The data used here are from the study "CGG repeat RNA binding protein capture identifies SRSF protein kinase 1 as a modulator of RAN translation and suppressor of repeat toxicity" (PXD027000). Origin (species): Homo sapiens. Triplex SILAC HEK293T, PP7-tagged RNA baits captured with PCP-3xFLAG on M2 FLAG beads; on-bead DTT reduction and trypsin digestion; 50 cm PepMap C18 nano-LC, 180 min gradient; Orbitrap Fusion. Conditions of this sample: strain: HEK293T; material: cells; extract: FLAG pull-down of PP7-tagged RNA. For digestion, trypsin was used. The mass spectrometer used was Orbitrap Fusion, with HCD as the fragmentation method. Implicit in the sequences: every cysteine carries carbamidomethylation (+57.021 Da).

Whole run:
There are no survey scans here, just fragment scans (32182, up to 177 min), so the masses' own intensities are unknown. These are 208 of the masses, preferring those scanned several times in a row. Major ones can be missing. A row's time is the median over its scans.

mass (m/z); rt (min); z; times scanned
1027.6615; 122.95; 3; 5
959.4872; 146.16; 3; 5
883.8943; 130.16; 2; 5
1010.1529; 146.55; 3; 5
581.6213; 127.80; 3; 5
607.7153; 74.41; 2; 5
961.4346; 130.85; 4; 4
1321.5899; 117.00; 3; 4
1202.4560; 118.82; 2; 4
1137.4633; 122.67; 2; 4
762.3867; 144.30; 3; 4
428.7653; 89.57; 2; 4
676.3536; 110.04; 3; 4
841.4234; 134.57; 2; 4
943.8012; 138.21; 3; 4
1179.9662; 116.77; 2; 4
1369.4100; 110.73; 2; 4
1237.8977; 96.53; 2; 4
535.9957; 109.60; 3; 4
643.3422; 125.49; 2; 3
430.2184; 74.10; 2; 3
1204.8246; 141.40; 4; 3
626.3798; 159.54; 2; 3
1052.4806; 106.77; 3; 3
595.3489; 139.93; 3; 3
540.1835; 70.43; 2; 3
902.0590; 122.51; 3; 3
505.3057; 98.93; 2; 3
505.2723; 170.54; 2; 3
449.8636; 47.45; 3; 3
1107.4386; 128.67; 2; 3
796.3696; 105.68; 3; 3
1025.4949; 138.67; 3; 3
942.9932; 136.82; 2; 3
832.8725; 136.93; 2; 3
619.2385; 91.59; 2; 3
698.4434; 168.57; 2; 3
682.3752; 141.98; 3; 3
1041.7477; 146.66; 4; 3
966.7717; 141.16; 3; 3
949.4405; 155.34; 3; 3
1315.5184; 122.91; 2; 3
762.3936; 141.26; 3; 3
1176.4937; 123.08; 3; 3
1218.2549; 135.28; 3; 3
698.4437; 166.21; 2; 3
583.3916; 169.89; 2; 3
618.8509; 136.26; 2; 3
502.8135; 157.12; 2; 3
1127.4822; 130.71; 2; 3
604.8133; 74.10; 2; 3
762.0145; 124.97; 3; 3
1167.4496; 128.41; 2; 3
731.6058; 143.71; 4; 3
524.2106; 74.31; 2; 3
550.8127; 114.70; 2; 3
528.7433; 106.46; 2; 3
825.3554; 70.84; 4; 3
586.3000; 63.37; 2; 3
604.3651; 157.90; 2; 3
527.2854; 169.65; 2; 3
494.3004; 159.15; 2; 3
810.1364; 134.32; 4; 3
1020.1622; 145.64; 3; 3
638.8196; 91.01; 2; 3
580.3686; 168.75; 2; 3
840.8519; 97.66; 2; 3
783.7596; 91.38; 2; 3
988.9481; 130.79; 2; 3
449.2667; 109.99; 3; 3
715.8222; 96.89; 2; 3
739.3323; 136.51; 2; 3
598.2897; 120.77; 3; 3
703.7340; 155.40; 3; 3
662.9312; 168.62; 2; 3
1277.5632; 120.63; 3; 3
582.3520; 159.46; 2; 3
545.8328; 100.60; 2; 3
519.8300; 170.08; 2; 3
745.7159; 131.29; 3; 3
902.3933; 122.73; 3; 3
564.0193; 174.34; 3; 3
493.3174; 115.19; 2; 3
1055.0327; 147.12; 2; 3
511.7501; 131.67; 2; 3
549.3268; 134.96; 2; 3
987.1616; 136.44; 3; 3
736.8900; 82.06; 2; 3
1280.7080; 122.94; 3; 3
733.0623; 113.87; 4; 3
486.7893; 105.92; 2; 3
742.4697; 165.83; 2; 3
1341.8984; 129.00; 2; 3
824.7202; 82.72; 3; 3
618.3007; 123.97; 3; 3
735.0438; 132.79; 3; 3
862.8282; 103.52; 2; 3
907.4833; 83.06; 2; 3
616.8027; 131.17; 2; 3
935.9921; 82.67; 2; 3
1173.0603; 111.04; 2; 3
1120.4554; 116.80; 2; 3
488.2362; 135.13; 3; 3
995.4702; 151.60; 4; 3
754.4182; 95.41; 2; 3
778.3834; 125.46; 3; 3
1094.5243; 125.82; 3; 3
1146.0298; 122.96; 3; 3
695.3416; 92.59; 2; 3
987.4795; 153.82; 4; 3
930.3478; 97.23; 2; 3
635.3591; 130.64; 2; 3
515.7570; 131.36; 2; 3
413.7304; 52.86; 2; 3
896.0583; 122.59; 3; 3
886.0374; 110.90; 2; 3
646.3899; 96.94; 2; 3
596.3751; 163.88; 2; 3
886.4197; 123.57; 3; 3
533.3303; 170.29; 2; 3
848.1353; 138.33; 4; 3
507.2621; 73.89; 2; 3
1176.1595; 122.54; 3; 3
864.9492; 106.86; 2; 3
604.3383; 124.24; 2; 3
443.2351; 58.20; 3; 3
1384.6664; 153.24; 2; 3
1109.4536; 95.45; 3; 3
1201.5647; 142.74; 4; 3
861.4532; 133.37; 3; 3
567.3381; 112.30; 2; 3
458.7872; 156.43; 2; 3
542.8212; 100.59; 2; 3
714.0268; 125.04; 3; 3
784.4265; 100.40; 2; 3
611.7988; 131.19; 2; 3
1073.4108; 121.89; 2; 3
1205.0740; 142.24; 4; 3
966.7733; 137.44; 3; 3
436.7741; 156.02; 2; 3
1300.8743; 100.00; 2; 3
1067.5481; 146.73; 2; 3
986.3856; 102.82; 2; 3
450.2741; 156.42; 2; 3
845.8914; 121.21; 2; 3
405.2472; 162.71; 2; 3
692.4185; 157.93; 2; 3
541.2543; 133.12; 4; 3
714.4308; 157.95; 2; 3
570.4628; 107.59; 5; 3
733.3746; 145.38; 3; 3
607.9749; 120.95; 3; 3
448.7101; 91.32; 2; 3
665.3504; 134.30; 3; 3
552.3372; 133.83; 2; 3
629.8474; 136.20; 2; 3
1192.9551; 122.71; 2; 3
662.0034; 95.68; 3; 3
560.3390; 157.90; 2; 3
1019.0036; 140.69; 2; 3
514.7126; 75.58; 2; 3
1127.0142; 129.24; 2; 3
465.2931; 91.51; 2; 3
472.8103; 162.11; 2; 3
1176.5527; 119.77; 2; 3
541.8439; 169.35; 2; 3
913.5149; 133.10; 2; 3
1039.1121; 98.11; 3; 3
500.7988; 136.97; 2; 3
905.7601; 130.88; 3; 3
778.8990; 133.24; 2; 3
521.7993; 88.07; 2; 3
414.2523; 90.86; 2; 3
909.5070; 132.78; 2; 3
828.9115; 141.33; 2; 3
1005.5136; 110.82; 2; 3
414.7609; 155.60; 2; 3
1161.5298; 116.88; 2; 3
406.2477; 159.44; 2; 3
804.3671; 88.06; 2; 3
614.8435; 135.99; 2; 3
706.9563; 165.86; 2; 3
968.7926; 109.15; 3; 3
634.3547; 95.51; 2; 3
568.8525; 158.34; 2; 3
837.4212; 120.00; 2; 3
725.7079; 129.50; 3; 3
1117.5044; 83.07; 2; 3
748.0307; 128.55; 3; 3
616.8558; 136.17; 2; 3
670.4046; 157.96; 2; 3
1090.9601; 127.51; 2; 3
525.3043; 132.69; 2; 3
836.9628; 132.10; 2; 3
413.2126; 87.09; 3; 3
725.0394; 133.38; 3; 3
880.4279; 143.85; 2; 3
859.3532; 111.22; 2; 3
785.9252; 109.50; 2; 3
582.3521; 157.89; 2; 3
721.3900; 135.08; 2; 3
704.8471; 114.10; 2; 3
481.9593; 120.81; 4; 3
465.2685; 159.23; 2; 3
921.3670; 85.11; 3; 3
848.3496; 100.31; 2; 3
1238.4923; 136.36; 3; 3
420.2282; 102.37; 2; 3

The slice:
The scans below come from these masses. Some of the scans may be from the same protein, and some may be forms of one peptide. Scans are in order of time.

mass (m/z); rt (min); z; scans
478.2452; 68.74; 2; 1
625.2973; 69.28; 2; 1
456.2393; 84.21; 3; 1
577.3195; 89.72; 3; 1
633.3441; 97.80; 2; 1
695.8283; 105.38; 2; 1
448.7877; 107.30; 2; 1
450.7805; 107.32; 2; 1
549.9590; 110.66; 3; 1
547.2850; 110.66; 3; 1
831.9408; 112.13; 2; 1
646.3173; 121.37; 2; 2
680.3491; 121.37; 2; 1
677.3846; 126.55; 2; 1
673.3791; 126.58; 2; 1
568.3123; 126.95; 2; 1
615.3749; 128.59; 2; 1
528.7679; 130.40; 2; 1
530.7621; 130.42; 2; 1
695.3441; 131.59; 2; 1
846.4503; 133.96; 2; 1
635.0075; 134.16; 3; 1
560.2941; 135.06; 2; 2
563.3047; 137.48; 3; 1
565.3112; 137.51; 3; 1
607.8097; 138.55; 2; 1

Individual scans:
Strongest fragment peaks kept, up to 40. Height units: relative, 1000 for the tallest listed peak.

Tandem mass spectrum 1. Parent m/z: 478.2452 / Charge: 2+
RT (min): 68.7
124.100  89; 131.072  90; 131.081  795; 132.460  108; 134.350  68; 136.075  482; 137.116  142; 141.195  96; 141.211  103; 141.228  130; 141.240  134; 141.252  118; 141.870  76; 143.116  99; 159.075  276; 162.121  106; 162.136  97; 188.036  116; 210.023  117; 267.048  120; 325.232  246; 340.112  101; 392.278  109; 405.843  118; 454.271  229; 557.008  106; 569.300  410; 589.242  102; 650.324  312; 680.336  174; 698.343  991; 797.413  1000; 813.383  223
Sequences that fit:
* SAVEDEGLK(+8.01), 0.99
Source protein: Heat shock 70 kDa protein 1A (HSPA1A, P0DMV8)
Interpreted peaks:
124.100  89 "?"; 131.072  90 "?"; 131.081  795 "a2"; 132.460  108 "?"; 134.350  68 "?"; 136.075  482 "?"; 137.116  142 "y1-H2O"; 141.195  96 "?"; 141.211  103 "?"; 141.228  130 "?"; 141.240  134 "?"; 141.252  118 "?"; 141.870  76 "?"; 143.116  99 "?"; 159.075  276 "b2"; 162.121  106 "?"; 162.136  97 "?"; 188.036  116 "?"; 210.023  117 "?"; 267.048  120 "?"; 325.232  246 "y3"; 340.112  101 "?"; 392.278  109 "?"; 405.843  118 "?"; 454.271  229 "y4"; 557.008  106 "?"; 569.300  410 "y5"; 589.242  102 "?"; 650.324  312 "?"; 680.336  174 "y6-H2O"; 698.343  991 "y6"; 797.413  1000 "y7"; 813.383  223 "?"

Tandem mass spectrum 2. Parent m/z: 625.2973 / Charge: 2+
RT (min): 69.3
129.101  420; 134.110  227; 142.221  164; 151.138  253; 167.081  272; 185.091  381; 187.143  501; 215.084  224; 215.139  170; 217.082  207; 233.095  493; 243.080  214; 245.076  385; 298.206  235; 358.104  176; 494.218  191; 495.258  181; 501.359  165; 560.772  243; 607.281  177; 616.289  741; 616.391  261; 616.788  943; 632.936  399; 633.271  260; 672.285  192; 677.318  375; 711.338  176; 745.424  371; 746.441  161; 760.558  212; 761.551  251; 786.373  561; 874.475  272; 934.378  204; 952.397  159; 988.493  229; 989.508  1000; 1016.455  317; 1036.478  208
Sequences that fit:
* EMDEEDK(+4.03)AFK(+4.03), 0.99
Source protein: Translation machinery-associated protein 7 (TMA7, Q9Y2S6)
Interpreted peaks:
129.101  420 "?"; 134.110  227 "y1-NH3"; 142.221  164 "?"; 151.138  253 "y1"; 167.081  272 "?"; 185.091  381 "?"; 187.143  501 "?"; 215.084  224 "?"; 215.139  170 "?"; 217.082  207 "DE-CO internal"; 233.095  493 "a2"; 243.080  214 "b2-H2O"; 245.076  385 "DE internal"; 298.206  235 "y2"; 358.104  176 "b3-H2O"; 494.218  191 "?"; 495.258  181 "y8^2"; 501.359  165 "y4"; 560.772  243 "y9^2"; 607.281  177 "?"; 616.289  741 "parent-H2O^2"; 616.391  261 "y5"; 616.788  943 "parent-NH3^2"; 632.936  399 "?"; 633.271  260 "?"; 672.285  192 "?"; 677.318  375 "?"; 711.338  176 "?"; 745.424  371 "y6"; 746.441  161 "?"; 760.558  212 "?"; 761.551  251 "?"; 786.373  561 "?"; 874.475  272 "y7"; 934.378  204 "b8-H2O"; 952.397  159 "b8"; 988.493  229 "?"; 989.508  1000 "y8"; 1016.455  317 "?"; 1036.478  208 "?"

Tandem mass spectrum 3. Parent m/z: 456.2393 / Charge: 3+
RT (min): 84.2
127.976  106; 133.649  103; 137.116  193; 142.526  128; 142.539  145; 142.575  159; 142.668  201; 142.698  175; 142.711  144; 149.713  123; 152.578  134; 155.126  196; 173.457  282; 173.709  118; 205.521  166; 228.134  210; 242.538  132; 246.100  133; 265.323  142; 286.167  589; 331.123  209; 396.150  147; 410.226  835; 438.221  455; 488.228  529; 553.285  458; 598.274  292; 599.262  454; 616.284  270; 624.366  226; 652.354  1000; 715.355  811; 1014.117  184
Sequences that fit:
* K(+8.01)FGDPVVQSDMK(+8.01), 0.99
Source protein: Heat shock 70 kDa protein 1A (HSPA1A, P0DMV8)
Interpreted peaks:
127.976  106 "?"; 133.649  103 "?"; 137.116  193 "y1-H2O"; 142.526  128 "?"; 142.539  145 "?"; 142.575  159 "?"; 142.668  201 "?"; 142.698  175 "?"; 142.711  144 "?"; 149.713  123 "?"; 152.578  134 "?"; 155.126  196 "y1"; 173.457  282 "?"; 173.709  118 "?"; 205.521  166 "?"; 228.134  210 "VQ internal"; 242.538  132 "?"; 246.100  133 "?"; 265.323  142 "?"; 286.167  589 "y2"; 331.123  209 "QSD internal"; 396.150  147 "?"; 410.226  835 "?"; 438.221  455 "b4-H2O"; 488.228  529 "y4"; 553.285  458 "b5"; 598.274  292 "y5-H2O"; 599.262  454 "y5-NH3"; 616.284  270 "y5"; 624.366  226 "?"; 652.354  1000 "b6"; 715.355  811 "y6"; 1014.117  184 "?"

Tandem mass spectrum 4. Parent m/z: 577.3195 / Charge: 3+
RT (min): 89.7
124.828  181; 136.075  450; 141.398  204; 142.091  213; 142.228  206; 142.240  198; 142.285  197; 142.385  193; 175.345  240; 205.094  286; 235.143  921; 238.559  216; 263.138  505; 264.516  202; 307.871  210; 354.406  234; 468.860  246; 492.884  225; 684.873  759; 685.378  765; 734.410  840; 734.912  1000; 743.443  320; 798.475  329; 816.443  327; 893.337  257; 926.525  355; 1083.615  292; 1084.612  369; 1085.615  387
Sequences that fit:
* VYVGNLGTGAGK(+4.03)GELER(+6.02), 0.90
Source protein: Serine/arginine-rich splicing factor 7 (SRSF7, Q16629)
Interpreted peaks:
124.828  181 "?"; 136.075  450 "Y immonium"; 141.398  204 "?"; 142.091  213 "?"; 142.228  206 "?"; 142.240  198 "?"; 142.285  197 "?"; 142.385  193 "?"; 175.345  240 "?"; 205.094  286 "?"; 235.143  921 "a2"; 238.559  216 "?"; 263.138  505 "b2"; 264.516  202 "?"; 307.871  210 "?"; 354.406  234 "?"; 468.860  246 "?"; 492.884  225 "?"; 684.873  759 "y14^2"; 685.378  765 "y14^2+i"; 734.410  840 "y15^2"; 734.912  1000 "y15^2+i"; 743.443  320 "?"; 798.475  329 "y7"; 816.443  327 "?"; 893.337  257 "?"; 926.525  355 "y9"; 1083.615  292 "?"; 1084.612  369 "y11"; 1085.615  387 "y11+i"

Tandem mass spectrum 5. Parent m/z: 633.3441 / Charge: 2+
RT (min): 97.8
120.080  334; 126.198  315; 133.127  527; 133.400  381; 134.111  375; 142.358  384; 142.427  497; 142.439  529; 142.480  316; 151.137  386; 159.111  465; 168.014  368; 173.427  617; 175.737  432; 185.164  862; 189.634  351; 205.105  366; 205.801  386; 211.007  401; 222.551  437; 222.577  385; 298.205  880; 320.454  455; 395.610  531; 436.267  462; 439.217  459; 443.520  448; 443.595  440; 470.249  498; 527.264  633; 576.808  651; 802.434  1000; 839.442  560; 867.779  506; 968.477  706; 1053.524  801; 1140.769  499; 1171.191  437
Sequences that fit:
* LVNHFVEEFK(+4.03), 0.99
Source protein: Heat shock 70 kDa protein 1A (HSPA1A, P0DMV8)
Interpreted peaks:
120.080  334 "F immonium"; 126.198  315 "?"; 133.127  527 "y1-H2O"; 133.400  381 "?"; 134.111  375 "y1-NH3"; 142.358  384 "?"; 142.427  497 "?"; 142.439  529 "?"; 142.480  316 "?"; 151.137  386 "y1"; 159.111  465 "?"; 168.014  368 "?"; 173.427  617 "?"; 175.737  432 "?"; 185.164  862 "a2"; 189.634  351 "?"; 205.105  366 "?"; 205.801  386 "?"; 211.007  401 "?"; 222.551  437 "?"; 222.577  385 "?"; 298.205  880 "y2"; 320.454  455 "?"; 395.610  531 "?"; 436.267  462 "?"; 439.217  459 "?"; 443.520  448 "?"; 443.595  440 "?"; 470.249  498 "y7^2"; 527.264  633 "y8^2"; 576.808  651 "y9^2"; 802.434  1000 "y6"; 839.442  560 "b7"; 867.779  506 "?"; 968.477  706 "b8"; 1053.524  801 "y8"; 1140.769  499 "?"; 1171.191  437 "?"

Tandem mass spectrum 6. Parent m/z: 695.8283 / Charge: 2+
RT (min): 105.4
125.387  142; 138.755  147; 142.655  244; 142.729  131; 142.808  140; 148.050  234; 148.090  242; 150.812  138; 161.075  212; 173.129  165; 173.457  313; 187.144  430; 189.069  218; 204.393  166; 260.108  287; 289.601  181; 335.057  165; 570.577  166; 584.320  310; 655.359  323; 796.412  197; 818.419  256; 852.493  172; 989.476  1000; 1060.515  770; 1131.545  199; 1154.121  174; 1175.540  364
Sequences that fit:
* GMAAAGNYAWVNR(+10.01), 0.99
Source protein: RNA-splicing ligase RtcB homolog (RTCB, Q9Y3I0)
Interpreted peaks:
125.387  142 "?"; 138.755  147 "?"; 142.655  244 "?"; 142.729  131 "?"; 142.808  140 "?"; 148.050  234 "?"; 148.090  242 "?"; 150.812  138 "?"; 161.075  212 "a2"; 173.129  165 "?"; 173.457  313 "?"; 187.144  430 "?"; 189.069  218 "b2"; 204.393  166 "?"; 260.108  287 "b3"; 289.601  181 "?"; 335.057  165 "?"; 570.577  166 "?"; 584.320  310 "y4"; 655.359  323 "y5"; 796.412  197 "?"; 818.419  256 "y6"; 852.493  172 "?"; 989.476  1000 "y8"; 1060.515  770 "y9"; 1131.545  199 "y10"; 1154.121  174 "?"; 1175.540  364 "?"

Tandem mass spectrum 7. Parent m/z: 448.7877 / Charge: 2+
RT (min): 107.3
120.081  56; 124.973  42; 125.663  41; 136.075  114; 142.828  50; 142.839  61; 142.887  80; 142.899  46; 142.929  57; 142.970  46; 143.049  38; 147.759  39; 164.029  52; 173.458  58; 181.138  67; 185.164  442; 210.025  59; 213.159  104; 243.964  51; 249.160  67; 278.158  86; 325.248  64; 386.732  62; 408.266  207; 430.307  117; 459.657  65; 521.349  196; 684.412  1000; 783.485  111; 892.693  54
Sequences that fit:
* LVYILNR(+6.02), 0.99
Source protein: Splicing factor 3B subunit 3 (SF3B3, Q15393)
Interpreted peaks:
120.081  56 "?"; 124.973  42 "?"; 125.663  41 "?"; 136.075  114 "Y immonium"; 142.828  50 "?"; 142.839  61 "?"; 142.887  80 "?"; 142.899  46 "?"; 142.929  57 "?"; 142.970  46 "?"; 143.049  38 "?"; 147.759  39 "?"; 164.029  52 "?"; 173.458  58 "?"; 181.138  67 "y1"; 185.164  442 "a2"; 210.025  59 "?"; 213.159  104 "b2"; 243.964  51 "?"; 249.160  67 "?"; 278.158  86 "y2-NH3"; 325.248  64 "?"; 386.732  62 "?"; 408.266  207 "y3"; 430.307  117 "?"; 459.657  65 "?"; 521.349  196 "y4"; 684.412  1000 "y5"; 783.485  111 "y6"; 892.693  54 "?"

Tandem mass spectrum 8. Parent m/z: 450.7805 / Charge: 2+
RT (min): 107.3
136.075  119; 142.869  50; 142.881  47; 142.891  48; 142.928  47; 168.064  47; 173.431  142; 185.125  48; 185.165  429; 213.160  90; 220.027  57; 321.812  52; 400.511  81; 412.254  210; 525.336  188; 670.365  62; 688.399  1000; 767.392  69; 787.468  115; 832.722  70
Compared with scan 7, the neutral mass is about 3.99 Da heavier. Recurring here: scan 7's b2. Moved by the same mass: that scan's y1 to 185.13, y3 to 412.25, y4 to 525.34, y5 to 688.40, y6 to 787.47.
Sequences that fit:
* LVYILNR(+10.01), 0.99
Source protein: Splicing factor 3B subunit 3 (SF3B3, Q15393)
Interpreted peaks:
136.075  119 "Y immonium"; 142.869  50 "?"; 142.881  47 "?"; 142.891  48 "?"; 142.928  47 "?"; 168.064  47 "?"; 173.431  142 "?"; 185.125  48 "y1"; 185.165  429 "a2"; 213.160  90 "b2"; 220.027  57 "?"; 321.812  52 "?"; 400.511  81 "?"; 412.254  210 "y3"; 525.336  188 "y4"; 670.365  62 "?"; 688.399  1000 "y5"; 767.392  69 "?"; 787.468  115 "y6"; 832.722  70 "?"

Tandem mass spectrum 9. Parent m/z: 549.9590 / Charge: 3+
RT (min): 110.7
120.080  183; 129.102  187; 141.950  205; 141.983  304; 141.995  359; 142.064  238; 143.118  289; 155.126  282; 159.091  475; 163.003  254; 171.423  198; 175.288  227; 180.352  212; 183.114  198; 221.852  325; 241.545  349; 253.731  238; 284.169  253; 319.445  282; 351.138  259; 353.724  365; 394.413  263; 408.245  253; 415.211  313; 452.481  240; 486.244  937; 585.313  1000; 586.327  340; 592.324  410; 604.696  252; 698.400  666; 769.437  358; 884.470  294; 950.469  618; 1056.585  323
Sequences that fit:
* GLGHQVATDALVAMEK(+8.01), 0.99
Source protein: RNA-splicing ligase RtcB homolog (RTCB, Q9Y3I0)
Interpreted peaks:
120.080  183 "?"; 129.102  187 "?"; 141.950  205 "?"; 141.983  304 "?"; 141.995  359 "?"; 142.064  238 "?"; 143.118  289 "a2"; 155.126  282 "y1"; 159.091  475 "?"; 163.003  254 "?"; 171.423  198 "?"; 175.288  227 "?"; 180.352  212 "?"; 183.114  198 "?"; 221.852  325 "?"; 241.545  349 "?"; 253.731  238 "?"; 284.169  253 "y2"; 319.445  282 "?"; 351.138  259 "?"; 353.724  365 "?"; 394.413  263 "?"; 408.245  253 "?"; 415.211  313 "y3"; 452.481  240 "?"; 486.244  937 "y4"; 585.313  1000 "y5"; 586.327  340 "?"; 592.324  410 "b6"; 604.696  252 "?"; 698.400  666 "y6"; 769.437  358 "y7"; 884.470  294 "y8"; 950.469  618 "b10"; 1056.585  323 "?"

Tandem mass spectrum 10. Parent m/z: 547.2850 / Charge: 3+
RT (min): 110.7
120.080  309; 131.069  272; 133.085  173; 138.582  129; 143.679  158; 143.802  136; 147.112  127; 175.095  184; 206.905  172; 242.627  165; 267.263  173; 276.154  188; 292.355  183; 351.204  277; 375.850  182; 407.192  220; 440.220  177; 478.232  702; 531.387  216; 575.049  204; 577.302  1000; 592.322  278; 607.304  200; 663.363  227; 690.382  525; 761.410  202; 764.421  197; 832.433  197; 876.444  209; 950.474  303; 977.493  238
Against scan 9, this peptide measures about 8.02 Da lighter. Shared peaks include scan 9's b6 and b10. Moved by the same mass: that scan's y2 to 276.15, y3 to 407.19, y4 to 478.23, y5 to 577.30, y6 to 690.38.
Sequences that fit:
* GLGHQVATDALVAMEK, 0.99
Source protein: RNA-splicing ligase RtcB homolog (RTCB, Q9Y3I0)
Interpreted peaks:
120.080  309 "?"; 131.069  272 "?"; 133.085  173 "?"; 138.582  129 "y2^2"; 143.679  158 "?"; 143.802  136 "?"; 147.112  127 "y1"; 175.095  184 "?"; 206.905  172 "?"; 242.627  165 "?"; 267.263  173 "?"; 276.154  188 "y2"; 292.355  183 "?"; 351.204  277 "?"; 375.850  182 "?"; 407.192  220 "y3"; 440.220  177 "b9^2"; 478.232  702 "y4"; 531.387  216 "?"; 575.049  204 "?"; 577.302  1000 "y5"; 592.322  278 "b6"; 607.304  200 "?"; 663.363  227 "b7"; 690.382  525 "y6"; 761.410  202 "y7"; 764.421  197 "?"; 832.433  197 "?"; 876.444  209 "y8"; 950.474  303 "b10"; 977.493  238 "y9"

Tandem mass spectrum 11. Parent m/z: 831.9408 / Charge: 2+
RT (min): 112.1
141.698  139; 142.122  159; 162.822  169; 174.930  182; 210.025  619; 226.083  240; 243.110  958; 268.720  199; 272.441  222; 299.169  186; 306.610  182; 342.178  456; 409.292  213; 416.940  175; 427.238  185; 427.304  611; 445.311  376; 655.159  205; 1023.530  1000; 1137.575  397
Sequences that fit:
* NQVALNPQNTVFDAK(+4.03), 0.85
* another sequence or form, 0.15
Source protein: Heat shock 70 kDa protein 1A (HSPA1A, P0DMV8)
Interpreted peaks:
141.698  139 "?"; 142.122  159 "?"; 162.822  169 "?"; 174.930  182 "?"; 210.025  619 "?"; 226.083  240 "b2-NH3"; 243.110  958 "b2"; 268.720  199 "?"; 272.441  222 "?"; 299.169  186 "?"; 306.610  182 "?"; 342.178  456 "b3"; 409.292  213 "?"; 416.940  175 "?"; 427.238  185 "?"; 427.304  611 "?"; 445.311  376 "?"; 655.159  205 "?"; 1023.530  1000 "y9"; 1137.575  397 "y10"

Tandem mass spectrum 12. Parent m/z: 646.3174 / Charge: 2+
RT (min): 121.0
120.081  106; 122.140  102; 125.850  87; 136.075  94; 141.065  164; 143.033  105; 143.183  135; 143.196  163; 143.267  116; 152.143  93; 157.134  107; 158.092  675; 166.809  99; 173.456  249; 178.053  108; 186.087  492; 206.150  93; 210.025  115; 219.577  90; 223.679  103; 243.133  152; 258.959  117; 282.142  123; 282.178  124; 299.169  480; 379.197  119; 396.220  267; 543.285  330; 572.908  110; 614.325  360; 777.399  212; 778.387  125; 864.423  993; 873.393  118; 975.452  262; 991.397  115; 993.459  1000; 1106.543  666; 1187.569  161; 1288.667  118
Sequences that fit:
* NALESYAFNMK(+4.03), 0.99
Source protein: Heat shock 70 kDa protein 1A (HSPA1A, P0DMV8) (or a close relative)
Interpreted peaks:
120.081  106 "F immonium"; 122.140  102 "?"; 125.850  87 "?"; 136.075  94 "Y immonium"; 141.065  164 "?"; 143.033  105 "?"; 143.183  135 "?"; 143.196  163 "?"; 143.267  116 "?"; 152.143  93 "?"; 157.134  107 "?"; 158.092  675 "a2"; 166.809  99 "?"; 173.456  249 "?"; 178.053  108 "?"; 186.087  492 "b2"; 206.150  93 "?"; 210.025  115 "?"; 219.577  90 "?"; 223.679  103 "?"; 243.133  152 "LE internal"; 258.959  117 "?"; 282.142  123 "b3-NH3"; 282.178  124 "y2"; 299.169  480 "b3"; 379.197  119 "y3-NH3"; 396.220  267 "y3"; 543.285  330 "y4"; 572.908  110 "?"; 614.325  360 "y5"; 777.399  212 "y6"; 778.387  125 "?"; 864.423  993 "y7"; 873.393  118 "?"; 975.452  262 "y8-H2O"; 991.397  115 "?"; 993.459  1000 "y8"; 1106.543  666 "y9"; 1187.569  161 "?"; 1288.667  118 "?"

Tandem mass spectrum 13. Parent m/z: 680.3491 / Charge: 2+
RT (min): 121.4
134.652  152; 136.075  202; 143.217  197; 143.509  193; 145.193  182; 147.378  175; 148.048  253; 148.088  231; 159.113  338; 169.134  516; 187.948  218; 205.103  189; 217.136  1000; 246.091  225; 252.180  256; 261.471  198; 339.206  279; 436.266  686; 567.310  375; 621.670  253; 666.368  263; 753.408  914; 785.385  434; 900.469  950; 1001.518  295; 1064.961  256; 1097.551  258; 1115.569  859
Sequences that fit:
* IMNTFSVMPSPK(+8.01), 0.99
Source protein: Tubulin beta-2A chain (TUBB2A, Q13885) (or a close relative)
Interpreted peaks:
134.652  152 "?"; 136.075  202 "?"; 143.217  197 "?"; 143.509  193 "?"; 145.193  182 "?"; 147.378  175 "?"; 148.048  253 "?"; 148.088  231 "?"; 159.113  338 "?"; 169.134  516 "?"; 187.948  218 "?"; 205.103  189 "?"; 217.136  1000 "a2"; 246.091  225 "MN internal"; 252.180  256 "y2"; 261.471  198 "?"; 339.206  279 "y3"; 436.266  686 "y4"; 567.310  375 "y5"; 621.670  253 "?"; 666.368  263 "y6"; 753.408  914 "y7"; 785.385  434 "?"; 900.469  950 "y8"; 1001.518  295 "y9"; 1064.961  256 "?"; 1097.551  258 "y10-H2O"; 1115.569  859 "y10"

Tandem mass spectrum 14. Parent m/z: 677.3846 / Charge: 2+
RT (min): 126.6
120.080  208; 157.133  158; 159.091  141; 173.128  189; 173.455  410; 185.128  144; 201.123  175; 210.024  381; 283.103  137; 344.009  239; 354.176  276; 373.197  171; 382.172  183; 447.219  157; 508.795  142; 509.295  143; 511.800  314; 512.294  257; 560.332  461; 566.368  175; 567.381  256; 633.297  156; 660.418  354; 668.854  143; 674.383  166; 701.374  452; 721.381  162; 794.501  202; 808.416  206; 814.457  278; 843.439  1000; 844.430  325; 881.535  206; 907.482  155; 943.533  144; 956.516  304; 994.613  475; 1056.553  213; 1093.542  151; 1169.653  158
Sequences that fit:
* LALNQISQISMK(+8.01), 0.75
* another sequence or form, 0.25
Source protein: Ribosome-recycling factor, mitochondrial (MRRF, Q96E11), if the peptide is right
Interpreted peaks:
120.080  208 "?"; 157.133  158 "a2"; 159.091  141 "?"; 173.128  189 "?"; 173.455  410 "?"; 185.128  144 "b2"; 201.123  175 "?"; 210.024  381 "?"; 283.103  137 "?"; 344.009  239 "?"; 354.176  276 "?"; 373.197  171 "y3"; 382.172  183 "?"; 447.219  157 "?"; 508.795  142 "?"; 509.295  143 "?"; 511.800  314 "?"; 512.294  257 "?"; 560.332  461 "?"; 566.368  175 "?"; 567.381  256 "?"; 633.297  156 "?"; 660.418  354 "?"; 668.854  143 "?"; 674.383  166 "?"; 701.374  452 "y6"; 721.381  162 "?"; 794.501  202 "?"; 808.416  206 "?"; 814.457  278 "y7"; 843.439  1000 "?"; 844.430  325 "?"; 881.535  206 "?"; 907.482  155 "?"; 943.533  144 "?"; 956.516  304 "?"; 994.613  475 "?"; 1056.553  213 "y9"; 1093.542  151 "?"; 1169.653  158 "y10"

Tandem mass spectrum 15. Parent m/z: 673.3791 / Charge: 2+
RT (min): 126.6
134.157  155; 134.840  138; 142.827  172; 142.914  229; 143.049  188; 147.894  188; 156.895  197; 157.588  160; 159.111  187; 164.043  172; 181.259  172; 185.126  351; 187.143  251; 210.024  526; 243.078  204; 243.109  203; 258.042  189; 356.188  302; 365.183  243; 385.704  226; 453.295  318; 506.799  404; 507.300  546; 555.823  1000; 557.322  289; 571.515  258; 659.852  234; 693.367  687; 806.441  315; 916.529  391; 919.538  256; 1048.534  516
Sequences that fit:
* LALNQISQISMK, 0.90
Source protein: Ribosome-recycling factor, mitochondrial (MRRF, Q96E11)
Interpreted peaks:
134.157  155 "?"; 134.840  138 "?"; 142.827  172 "?"; 142.914  229 "?"; 143.049  188 "?"; 147.894  188 "?"; 156.895  197 "?"; 157.588  160 "?"; 159.111  187 "?"; 164.043  172 "?"; 181.259  172 "?"; 185.126  351 "b2"; 187.143  251 "?"; 210.024  526 "?"; 243.078  204 "?"; 243.109  203 "?"; 258.042  189 "?"; 356.188  302 "LNQ internal"; 365.183  243 "y3"; 385.704  226 "?"; 453.295  318 "?"; 506.799  404 "?"; 507.300  546 "?"; 555.823  1000 "?"; 557.322  289 "?"; 571.515  258 "?"; 659.852  234 "?"; 693.367  687 "y6"; 806.441  315 "y7"; 916.529  391 "?"; 919.538  256 "?"; 1048.534  516 "y9"

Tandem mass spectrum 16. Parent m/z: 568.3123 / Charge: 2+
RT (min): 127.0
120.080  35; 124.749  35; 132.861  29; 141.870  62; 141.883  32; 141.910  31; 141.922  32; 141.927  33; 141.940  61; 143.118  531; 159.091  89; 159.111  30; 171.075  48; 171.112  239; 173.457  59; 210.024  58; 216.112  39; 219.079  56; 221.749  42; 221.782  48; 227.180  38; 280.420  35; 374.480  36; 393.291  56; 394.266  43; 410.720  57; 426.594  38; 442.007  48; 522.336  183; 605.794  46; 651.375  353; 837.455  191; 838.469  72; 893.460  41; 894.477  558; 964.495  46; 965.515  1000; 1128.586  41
Sequences that fit:
* AVAGWEEVLR(+6.02), 0.99
Source protein: ATP-dependent RNA helicase DHX30 (DHX30, Q7L2E3)
Interpreted peaks:
120.080  35 "?"; 124.749  35 "?"; 132.861  29 "?"; 141.870  62 "?"; 141.883  32 "?"; 141.910  31 "?"; 141.922  32 "?"; 141.927  33 "?"; 141.940  61 "?"; 143.118  531 "a2"; 159.091  89 "W immonium"; 159.111  30 "?"; 171.075  48 "?"; 171.112  239 "b2"; 173.457  59 "?"; 210.024  58 "?"; 216.112  39 "?"; 219.079  56 "?"; 221.749  42 "?"; 221.782  48 "?"; 227.180  38 "?"; 280.420  35 "?"; 374.480  36 "?"; 393.291  56 "y3"; 394.266  43 "?"; 410.720  57 "y6-NH3^2"; 426.594  38 "?"; 442.007  48 "?"; 522.336  183 "y4"; 605.794  46 "?"; 651.375  353 "y5"; 837.455  191 "y6"; 838.469  72 "?"; 893.460  41 "?"; 894.477  558 "y7"; 964.495  46 "?"; 965.515  1000 "y8"; 1128.586  41 "?"

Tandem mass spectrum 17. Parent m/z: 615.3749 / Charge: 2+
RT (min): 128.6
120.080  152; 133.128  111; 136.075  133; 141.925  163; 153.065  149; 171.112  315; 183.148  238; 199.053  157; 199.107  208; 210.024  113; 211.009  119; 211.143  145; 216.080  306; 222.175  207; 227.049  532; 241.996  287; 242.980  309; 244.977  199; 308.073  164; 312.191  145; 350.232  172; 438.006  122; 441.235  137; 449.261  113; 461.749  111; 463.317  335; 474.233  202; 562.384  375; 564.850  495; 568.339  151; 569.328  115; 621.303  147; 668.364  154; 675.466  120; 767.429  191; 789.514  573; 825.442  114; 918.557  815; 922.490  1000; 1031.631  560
Sequences that fit:
* TPLENLVLQAK(+4.03), 0.99
Source protein: ATP-dependent RNA helicase DHX30 (DHX30, Q7L2E3)
Interpreted peaks:
120.080  152 "?"; 133.128  111 "y1-H2O"; 136.075  133 "?"; 141.925  163 "?"; 153.065  149 "?"; 171.112  315 "a2"; 183.148  238 "PL-CO internal"; 199.053  157 "?"; 199.107  208 "b2"; 210.024  113 "?"; 211.009  119 "?"; 211.143  145 "PL internal"; 216.080  306 "?"; 222.175  207 "y2"; 227.049  532 "?"; 241.996  287 "?"; 242.980  309 "?"; 244.977  199 "?"; 308.073  164 "?"; 312.191  145 "b3"; 350.232  172 "y3"; 438.006  122 "?"; 441.235  137 "b4"; 449.261  113 "?"; 461.749  111 "?"; 463.317  335 "y4"; 474.233  202 "?"; 562.384  375 "y5"; 564.850  495 "y10^2"; 568.339  151 "?"; 569.328  115 "?"; 621.303  147 "?"; 668.364  154 "b6"; 675.466  120 "y6"; 767.429  191 "b7"; 789.514  573 "y7"; 825.442  114 "?"; 918.557  815 "y8"; 922.490  1000 "?"; 1031.631  560 "y9"

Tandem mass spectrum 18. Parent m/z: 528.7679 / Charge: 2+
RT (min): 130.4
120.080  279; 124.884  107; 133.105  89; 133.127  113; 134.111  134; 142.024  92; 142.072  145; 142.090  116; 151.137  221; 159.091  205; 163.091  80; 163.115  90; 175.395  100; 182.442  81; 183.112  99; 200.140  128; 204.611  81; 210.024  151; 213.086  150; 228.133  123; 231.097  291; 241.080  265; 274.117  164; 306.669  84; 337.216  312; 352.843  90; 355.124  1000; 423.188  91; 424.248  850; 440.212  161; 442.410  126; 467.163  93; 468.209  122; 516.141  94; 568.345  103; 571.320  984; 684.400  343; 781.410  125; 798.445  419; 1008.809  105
Sequences that fit:
* EENLFSWK(+4.03), 0.99
Source protein: Coilin (COIL, P38432)
Interpreted peaks:
120.080  279 "F immonium"; 124.884  107 "?"; 133.105  89 "?"; 133.127  113 "y1-H2O"; 134.111  134 "y1-NH3"; 142.024  92 "?"; 142.072  145 "?"; 142.090  116 "?"; 151.137  221 "y1"; 159.091  205 "W immonium"; 163.091  80 "?"; 163.115  90 "?"; 175.395  100 "?"; 182.442  81 "?"; 183.112  99 "?"; 200.140  128 "NL-CO internal"; 204.611  81 "?"; 210.024  151 "?"; 213.086  150 "?"; 228.133  123 "NL internal"; 231.097  291 "a2"; 241.080  265 "b2-H2O"; 274.117  164 "SW internal"; 306.669  84 "?"; 337.216  312 "y2"; 352.843  90 "?"; 355.124  1000 "b3-H2O"; 423.188  91 "?"; 424.248  850 "y3"; 440.212  161 "?"; 442.410  126 "?"; 467.163  93 "?"; 468.209  122 "b4-H2O"; 516.141  94 "?"; 568.345  103 "?"; 571.320  984 "y4"; 684.400  343 "y5"; 781.410  125 "y6-NH3"; 798.445  419 "y6"; 1008.809  105 "?"

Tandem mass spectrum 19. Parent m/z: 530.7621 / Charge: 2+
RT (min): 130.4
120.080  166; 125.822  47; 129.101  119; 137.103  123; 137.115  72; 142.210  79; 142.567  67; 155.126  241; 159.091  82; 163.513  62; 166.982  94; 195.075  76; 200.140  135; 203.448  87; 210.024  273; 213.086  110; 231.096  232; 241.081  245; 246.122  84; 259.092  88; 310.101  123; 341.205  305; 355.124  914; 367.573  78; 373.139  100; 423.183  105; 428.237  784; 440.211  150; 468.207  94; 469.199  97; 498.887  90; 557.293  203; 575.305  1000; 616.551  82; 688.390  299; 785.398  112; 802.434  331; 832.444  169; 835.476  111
Compared with scan 18, this peptide measures about 3.99 Da heavier. Moved by the same mass: that scan's y1 to 155.13, y2 to 341.21, y3 to 428.24, y4 to 575.31, y5 to 688.39.
Sequences that fit:
* EENLFSWK(+8.01), 0.99
Source protein: Coilin (COIL, P38432)
Interpreted peaks:
120.080  166 "F immonium"; 125.822  47 "?"; 129.101  119 "?"; 137.103  123 "?"; 137.115  72 "y1-H2O"; 142.210  79 "?"; 142.567  67 "?"; 155.126  241 "y1"; 159.091  82 "W immonium"; 163.513  62 "?"; 166.982  94 "?"; 195.075  76 "?"; 200.140  135 "?"; 203.448  87 "?"; 210.024  273 "?"; 213.086  110 "?"; 231.096  232 "a2"; 241.081  245 "b2-H2O"; 246.122  84 "?"; 259.092  88 "b2"; 310.101  123 "?"; 341.205  305 "y2"; 355.124  914 "b3-H2O"; 367.573  78 "?"; 373.139  100 "b3"; 423.183  105 "?"; 428.237  784 "y3"; 440.211  150 "?"; 468.207  94 "b4-H2O"; 469.199  97 "?"; 498.887  90 "?"; 557.293  203 "y4-H2O"; 575.305  1000 "y4"; 616.551  82 "?"; 688.390  299 "y5"; 785.398  112 "y6-NH3"; 802.434  331 "y6"; 832.444  169 "?"; 835.476  111 "?"

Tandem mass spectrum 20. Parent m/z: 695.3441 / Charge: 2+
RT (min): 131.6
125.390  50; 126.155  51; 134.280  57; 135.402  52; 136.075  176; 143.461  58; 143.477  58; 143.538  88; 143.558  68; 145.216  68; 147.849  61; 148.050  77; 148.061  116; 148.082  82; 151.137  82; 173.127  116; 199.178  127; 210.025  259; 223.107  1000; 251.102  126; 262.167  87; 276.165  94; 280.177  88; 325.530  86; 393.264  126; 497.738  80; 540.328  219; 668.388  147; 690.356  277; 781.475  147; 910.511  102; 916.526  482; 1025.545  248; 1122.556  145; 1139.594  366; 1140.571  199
Sequences that fit:
* SYNDELQFLEK(+4.03), 0.99
Source protein: RNA-splicing ligase RtcB homolog (RTCB, Q9Y3I0)
Interpreted peaks:
125.390  50 "?"; 126.155  51 "?"; 134.280  57 "?"; 135.402  52 "?"; 136.075  176 "Y immonium"; 143.461  58 "?"; 143.477  58 "?"; 143.538  88 "?"; 143.558  68 "?"; 145.216  68 "?"; 147.849  61 "?"; 148.050  77 "?"; 148.061  116 "?"; 148.082  82 "?"; 151.137  82 "y1"; 173.127  116 "?"; 199.178  127 "?"; 210.025  259 "?"; 223.107  1000 "a2"; 251.102  126 "b2"; 262.167  87 "y2-H2O"; 276.165  94 "?"; 280.177  88 "y2"; 325.530  86 "?"; 393.264  126 "y3"; 497.738  80 "?"; 540.328  219 "y4"; 668.388  147 "y5"; 690.356  277 "?"; 781.475  147 "y6"; 910.511  102 "y7"; 916.526  482 "?"; 1025.545  248 "y8"; 1122.556  145 "y9-NH3"; 1139.594  366 "y9"; 1140.571  199 "?"

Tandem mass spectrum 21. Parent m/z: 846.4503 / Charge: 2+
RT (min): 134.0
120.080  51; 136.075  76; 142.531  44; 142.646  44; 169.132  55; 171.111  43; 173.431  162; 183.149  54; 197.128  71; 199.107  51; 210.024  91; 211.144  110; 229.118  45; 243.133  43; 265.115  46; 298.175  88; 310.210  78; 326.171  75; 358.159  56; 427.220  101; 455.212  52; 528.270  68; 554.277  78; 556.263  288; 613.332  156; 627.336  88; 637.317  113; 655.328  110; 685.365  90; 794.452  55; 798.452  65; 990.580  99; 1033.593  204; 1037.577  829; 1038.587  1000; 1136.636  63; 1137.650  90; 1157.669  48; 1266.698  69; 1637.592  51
Sequences that fit:
* TPVEEVPAAIAPFQGR(+10.01), 0.90
Source protein: Splicing factor 3B subunit 3 (SF3B3, Q15393)
Interpreted peaks:
120.080  51 "F immonium"; 136.075  76 "?"; 142.531  44 "?"; 142.646  44 "?"; 169.132  55 "?"; 171.111  43 "a2"; 173.431  162 "?"; 183.149  54 "?"; 197.128  71 "?"; 199.107  51 "b2"; 210.024  91 "?"; 211.144  110 "?"; 229.118  45 "?"; 243.133  43 "?"; 265.115  46 "?"; 298.175  88 "b3"; 310.210  78 "?"; 326.171  75 "PVE internal"; 358.159  56 "VEE internal"; 427.220  101 "b4"; 455.212  52 "PVEE internal"; 528.270  68 "a5"; 554.277  78 "?"; 556.263  288 "b5"; 613.332  156 "?"; 627.336  88 "a6"; 637.317  113 "b6-H2O"; 655.328  110 "b6"; 685.365  90 "y6"; 794.452  55 "?"; 798.452  65 "y7"; 990.580  99 "?"; 1033.593  204 "?"; 1037.577  829 "y10"; 1038.587  1000 "y10+i"; 1136.636  63 "y11"; 1137.650  90 "?"; 1157.669  48 "?"; 1266.698  69 "?"; 1637.592  51 "?"

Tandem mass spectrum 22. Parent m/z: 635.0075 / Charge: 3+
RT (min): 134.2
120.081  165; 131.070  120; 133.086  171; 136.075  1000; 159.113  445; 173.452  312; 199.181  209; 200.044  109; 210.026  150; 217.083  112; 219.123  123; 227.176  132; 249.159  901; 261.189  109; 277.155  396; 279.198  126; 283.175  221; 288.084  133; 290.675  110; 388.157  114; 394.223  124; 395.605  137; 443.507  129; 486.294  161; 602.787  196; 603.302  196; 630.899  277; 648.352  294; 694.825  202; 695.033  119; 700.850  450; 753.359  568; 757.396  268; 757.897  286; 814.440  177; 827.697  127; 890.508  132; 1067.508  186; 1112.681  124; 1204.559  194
Sequences that fit:
* YLILPVHSNIPMMDQK(+4.03), 0.99
Source protein: ATP-dependent RNA helicase DHX30 (DHX30, Q7L2E3)
Interpreted peaks:
120.081  165 "?"; 131.070  120 "?"; 133.086  171 "?"; 136.075  1000 "Y immonium"; 159.113  445 "?"; 173.452  312 "?"; 199.181  209 "LI-CO internal"; 200.044  109 "?"; 210.026  150 "?"; 217.083  112 "?"; 219.123  123 "?"; 227.176  132 "LI internal"; 249.159  901 "a2"; 261.189  109 "?"; 277.155  396 "b2"; 279.198  126 "y2"; 283.175  221 "?"; 288.084  133 "?"; 290.675  110 "?"; 388.157  114 "?"; 394.223  124 "y3"; 395.605  137 "?"; 443.507  129 "?"; 486.294  161 "?"; 602.787  196 "y10^2"; 603.302  196 "?"; 630.899  277 "?"; 648.352  294 "?"; 694.825  202 "?"; 695.033  119 "?"; 700.850  450 "y12^2"; 753.359  568 "y6"; 757.396  268 "y13^2"; 757.897  286 "y13^2+i"; 814.440  177 "?"; 827.697  127 "?"; 890.508  132 "?"; 1067.508  186 "y9"; 1112.681  124 "?"; 1204.559  194 "y10"

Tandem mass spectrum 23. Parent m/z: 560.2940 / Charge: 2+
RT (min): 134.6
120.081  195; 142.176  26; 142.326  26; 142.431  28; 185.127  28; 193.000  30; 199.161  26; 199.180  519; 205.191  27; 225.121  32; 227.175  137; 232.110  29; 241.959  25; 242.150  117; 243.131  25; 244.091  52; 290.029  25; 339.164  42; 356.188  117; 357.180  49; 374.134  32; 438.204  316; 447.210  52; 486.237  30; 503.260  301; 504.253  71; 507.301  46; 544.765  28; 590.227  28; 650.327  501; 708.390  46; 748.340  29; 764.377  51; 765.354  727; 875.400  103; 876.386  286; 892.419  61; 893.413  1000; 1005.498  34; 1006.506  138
Sequences that fit:
* LLQDFFNGR(+10.01), 0.99
Source protein: Heat shock 70 kDa protein 1A (HSPA1A, P0DMV8)
Interpreted peaks:
120.081  195 "F immonium"; 142.176  26 "?"; 142.326  26 "?"; 142.431  28 "?"; 185.127  28 "y1"; 193.000  30 "?"; 199.161  26 "?"; 199.180  519 "a2"; 205.191  27 "?"; 225.121  32 "y2-NH3"; 227.175  137 "b2"; 232.110  29 "?"; 241.959  25 "?"; 242.150  117 "y2"; 243.131  25 "?"; 244.091  52 "QD internal"; 290.029  25 "?"; 339.164  42 "y3-NH3"; 356.188  117 "y3"; 357.180  49 "?"; 374.134  32 "?"; 438.204  316 "y7-H2O^2"; 447.210  52 "y7^2"; 486.237  30 "y4-NH3"; 503.260  301 "y4"; 504.253  71 "?"; 507.301  46 "?"; 544.765  28 "?"; 590.227  28 "?"; 650.327  501 "y5"; 708.390  46 "?"; 748.340  29 "?"; 764.377  51 "?"; 765.354  727 "y6"; 875.400  103 "y7-H2O"; 876.386  286 "y7-NH3"; 892.419  61 "?"; 893.413  1000 "y7"; 1005.498  34 "?"; 1006.506  138 "y8"

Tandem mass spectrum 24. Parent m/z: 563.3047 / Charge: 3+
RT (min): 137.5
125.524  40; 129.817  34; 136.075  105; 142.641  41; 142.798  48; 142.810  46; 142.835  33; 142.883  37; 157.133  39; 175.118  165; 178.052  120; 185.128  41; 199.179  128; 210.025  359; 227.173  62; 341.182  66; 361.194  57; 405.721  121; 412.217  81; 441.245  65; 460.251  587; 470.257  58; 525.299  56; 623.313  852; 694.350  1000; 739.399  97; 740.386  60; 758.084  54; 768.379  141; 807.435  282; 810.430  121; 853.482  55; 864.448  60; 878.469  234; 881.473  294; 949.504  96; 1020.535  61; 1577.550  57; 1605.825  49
Sequences that fit:
* IINEPTAAAIAYGLDR, 0.99
Source protein: Heat shock 70 kDa protein 1A (HSPA1A, P0DMV8) (or a close relative)
Interpreted peaks:
125.524  40 "?"; 129.817  34 "?"; 136.075  105 "Y immonium"; 142.641  41 "?"; 142.798  48 "?"; 142.810  46 "?"; 142.835  33 "?"; 142.883  37 "?"; 157.133  39 "AI-CO internal"; 175.118  165 "y1"; 178.052  120 "?"; 185.128  41 "AI internal"; 199.179  128 "a2"; 210.025  359 "?"; 227.173  62 "b2"; 341.182  66 "PTAA internal"; 361.194  57 "?"; 405.721  121 "?"; 412.217  81 "PTAAA internal"; 441.245  65 "?"; 460.251  587 "y4"; 470.257  58 "b4"; 525.299  56 "PTAAAI internal"; 623.313  852 "y5"; 694.350  1000 "y6"; 739.399  97 "b7"; 740.386  60 "?"; 758.084  54 "?"; 768.379  141 "?"; 807.435  282 "y7"; 810.430  121 "b8"; 853.482  55 "?"; 864.448  60 "b9-NH3"; 878.469  234 "y8"; 881.473  294 "b9"; 949.504  96 "y9"; 1020.535  61 "y10"; 1577.550  57 "?"; 1605.825  49 "?"

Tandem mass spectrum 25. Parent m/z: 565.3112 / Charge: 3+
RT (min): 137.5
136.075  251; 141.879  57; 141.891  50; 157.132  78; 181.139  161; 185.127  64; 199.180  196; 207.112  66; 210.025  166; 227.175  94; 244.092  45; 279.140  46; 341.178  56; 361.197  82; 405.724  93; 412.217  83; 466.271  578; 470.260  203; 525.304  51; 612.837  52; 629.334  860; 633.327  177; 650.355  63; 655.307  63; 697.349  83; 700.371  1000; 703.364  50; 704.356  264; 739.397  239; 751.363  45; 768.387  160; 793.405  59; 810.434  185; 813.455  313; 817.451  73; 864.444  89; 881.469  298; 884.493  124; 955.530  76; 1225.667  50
Against scan 24, the neutral mass is about 6.02 Da heavier. Shared peaks include that scan's b2, b4, b7, b8 and b9. Shifted by that mass: scan 24's y1 to 181.14, y4 to 466.27, y5 to 629.33, y6 to 700.37, y7 to 813.46.
Sequences that fit:
* IINEPTAAAIAYGLDR(+6.02), 0.99
Source protein: Heat shock 70 kDa protein 1A (HSPA1A, P0DMV8) (or a close relative)
Interpreted peaks:
136.075  251 "Y immonium"; 141.879  57 "?"; 141.891  50 "?"; 157.132  78 "AI-CO internal"; 181.139  161 "y1"; 185.127  64 "AI internal"; 199.180  196 "a2"; 207.112  66 "?"; 210.025  166 "?"; 227.175  94 "b2"; 244.092  45 "NE internal"; 279.140  46 "y2-NH3"; 341.178  56 "?"; 361.197  82 "?"; 405.724  93 "?"; 412.217  83 "PTAAA internal"; 466.271  578 "y4"; 470.260  203 "b4"; 525.304  51 "PTAAAI internal"; 612.837  52 "y12^2"; 629.334  860 "y5"; 633.327  177 "?"; 650.355  63 "b6-H2O"; 655.307  63 "?"; 697.349  83 "?"; 700.371  1000 "y6"; 703.364  50 "?"; 704.356  264 "?"; 739.397  239 "b7"; 751.363  45 "?"; 768.387  160 "?"; 793.405  59 "b8-NH3"; 810.434  185 "b8"; 813.455  313 "y7"; 817.451  73 "?"; 864.444  89 "b9-NH3"; 881.469  298 "b9"; 884.493  124 "y8"; 955.530  76 "y9"; 1225.667  50 "?"

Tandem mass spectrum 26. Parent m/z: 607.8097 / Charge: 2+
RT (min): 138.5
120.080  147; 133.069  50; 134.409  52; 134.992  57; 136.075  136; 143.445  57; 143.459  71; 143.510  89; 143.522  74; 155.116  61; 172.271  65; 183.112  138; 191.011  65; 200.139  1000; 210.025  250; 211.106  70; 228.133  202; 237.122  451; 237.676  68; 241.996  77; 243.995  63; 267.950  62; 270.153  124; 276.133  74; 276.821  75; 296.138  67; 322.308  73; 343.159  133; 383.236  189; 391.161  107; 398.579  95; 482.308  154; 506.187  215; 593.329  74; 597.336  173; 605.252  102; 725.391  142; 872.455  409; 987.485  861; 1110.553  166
Sequences that fit:
* NLDFQDVLDK(+8.01), 0.99
Source protein: RNA-splicing ligase RtcB homolog (RTCB, Q9Y3I0)
Interpreted peaks:
120.080  147 "F immonium"; 133.069  50 "?"; 134.409  52 "?"; 134.992  57 "?"; 136.075  136 "?"; 143.445  57 "?"; 143.459  71 "?"; 143.510  89 "?"; 143.522  74 "?"; 155.116  61 "?"; 172.271  65 "?"; 183.112  138 "?"; 191.011  65 "?"; 200.139  1000 "a2"; 210.025  250 "?"; 211.106  70 "b2-NH3"; 228.133  202 "b2"; 237.122  451 "?"; 237.676  68 "?"; 241.996  77 "?"; 243.995  63 "?"; 267.950  62 "?"; 270.153  124 "y2"; 276.133  74 "FQ internal"; 276.821  75 "?"; 296.138  67 "?"; 322.308  73 "?"; 343.159  133 "b3"; 383.236  189 "y3"; 391.161  107 "DFQ internal"; 398.579  95 "?"; 482.308  154 "y4"; 506.187  215 "DFQD internal"; 593.329  74 "?"; 597.336  173 "y5"; 605.252  102 "?"; 725.391  142 "y6"; 872.455  409 "y7"; 987.485  861 "y8"; 1110.553  166 "?"

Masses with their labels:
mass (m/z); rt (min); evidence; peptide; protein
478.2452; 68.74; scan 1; SAVEDEGLK(+8.01); HSPA1A
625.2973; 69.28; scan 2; EMDEEDK(+4.03)AFK(+4.03); TMA7
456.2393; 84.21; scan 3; K(+8.01)FGDPVVQSDMK(+8.01); HSPA1A
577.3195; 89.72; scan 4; VYVGNLGTGAGK(+4.03)GELER(+6.02); SRSF7
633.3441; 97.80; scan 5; LVNHFVEEFK(+4.03); HSPA1A
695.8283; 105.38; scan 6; GMAAAGNYAWVNR(+10.01); RTCB
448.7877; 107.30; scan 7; LVYILNR(+6.02); SF3B3
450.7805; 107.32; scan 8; LVYILNR(+10.01); SF3B3
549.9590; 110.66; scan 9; GLGHQVATDALVAMEK(+8.01); RTCB
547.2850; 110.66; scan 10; GLGHQVATDALVAMEK; RTCB
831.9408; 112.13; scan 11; NQVALNPQNTVFDAK(+4.03); HSPA1A
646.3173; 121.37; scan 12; NALESYAFNMK(+4.03); HSPA1A (or a close relative)
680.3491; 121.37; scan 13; IMNTFSVMPSPK(+8.01); TUBB2A (or a close relative)
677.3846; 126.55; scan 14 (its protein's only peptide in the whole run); LALNQISQISMK(+8.01) (uncertain); MRRF, if the peptide is right (rests on one peptide)
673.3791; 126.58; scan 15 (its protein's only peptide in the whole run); LALNQISQISMK; MRRF (rests on one peptide)
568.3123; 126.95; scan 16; AVAGWEEVLR(+6.02); DHX30
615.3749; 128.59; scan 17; TPLENLVLQAK(+4.03); DHX30
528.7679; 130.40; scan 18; EENLFSWK(+4.03); COIL
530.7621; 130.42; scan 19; EENLFSWK(+8.01); COIL
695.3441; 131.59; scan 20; SYNDELQFLEK(+4.03); RTCB
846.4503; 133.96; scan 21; TPVEEVPAAIAPFQGR(+10.01); SF3B3
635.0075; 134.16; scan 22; YLILPVHSNIPMMDQK(+4.03); DHX30
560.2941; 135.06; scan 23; LLQDFFNGR(+10.01); HSPA1A
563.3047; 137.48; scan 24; IINEPTAAAIAYGLDR; HSPA1A (or a close relative)
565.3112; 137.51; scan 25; IINEPTAAAIAYGLDR(+6.02); HSPA1A (or a close relative)
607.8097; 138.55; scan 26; NLDFQDVLDK(+8.01); RTCB

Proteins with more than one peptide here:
- Scans 1, 3, 5, 11, 12, 23, 24 and 25: 7 peptides of Heat shock 70 kDa protein 1A (HSPA1A, P0DMV8). These scans cover residues 57-71, 77-88, 172-187, 237-246, 349-357 and 540-559 of its 641 residues. 2 of the peptides could also come from a close relative.
- Scans 6, 9, 10, 20 and 26: 4 peptides of RNA-splicing ligase RtcB homolog (RTCB, Q9Y3I0). These scans cover residues 4-14, 264-279, 309-321 and 442-451 of its 505 residues.
- Scans 7, 8 and 21: 2 peptides of Splicing factor 3B subunit 3 (SF3B3, Q15393). These scans cover residues 140-146 and 943-958 of its 1217 residues.
- Scans 16, 17 and 22: 3 peptides of ATP-dependent RNA helicase DHX30 (DHX30, Q7L2E3). These scans cover residues 699-714, 814-824 and 942-951 of its 1194 residues.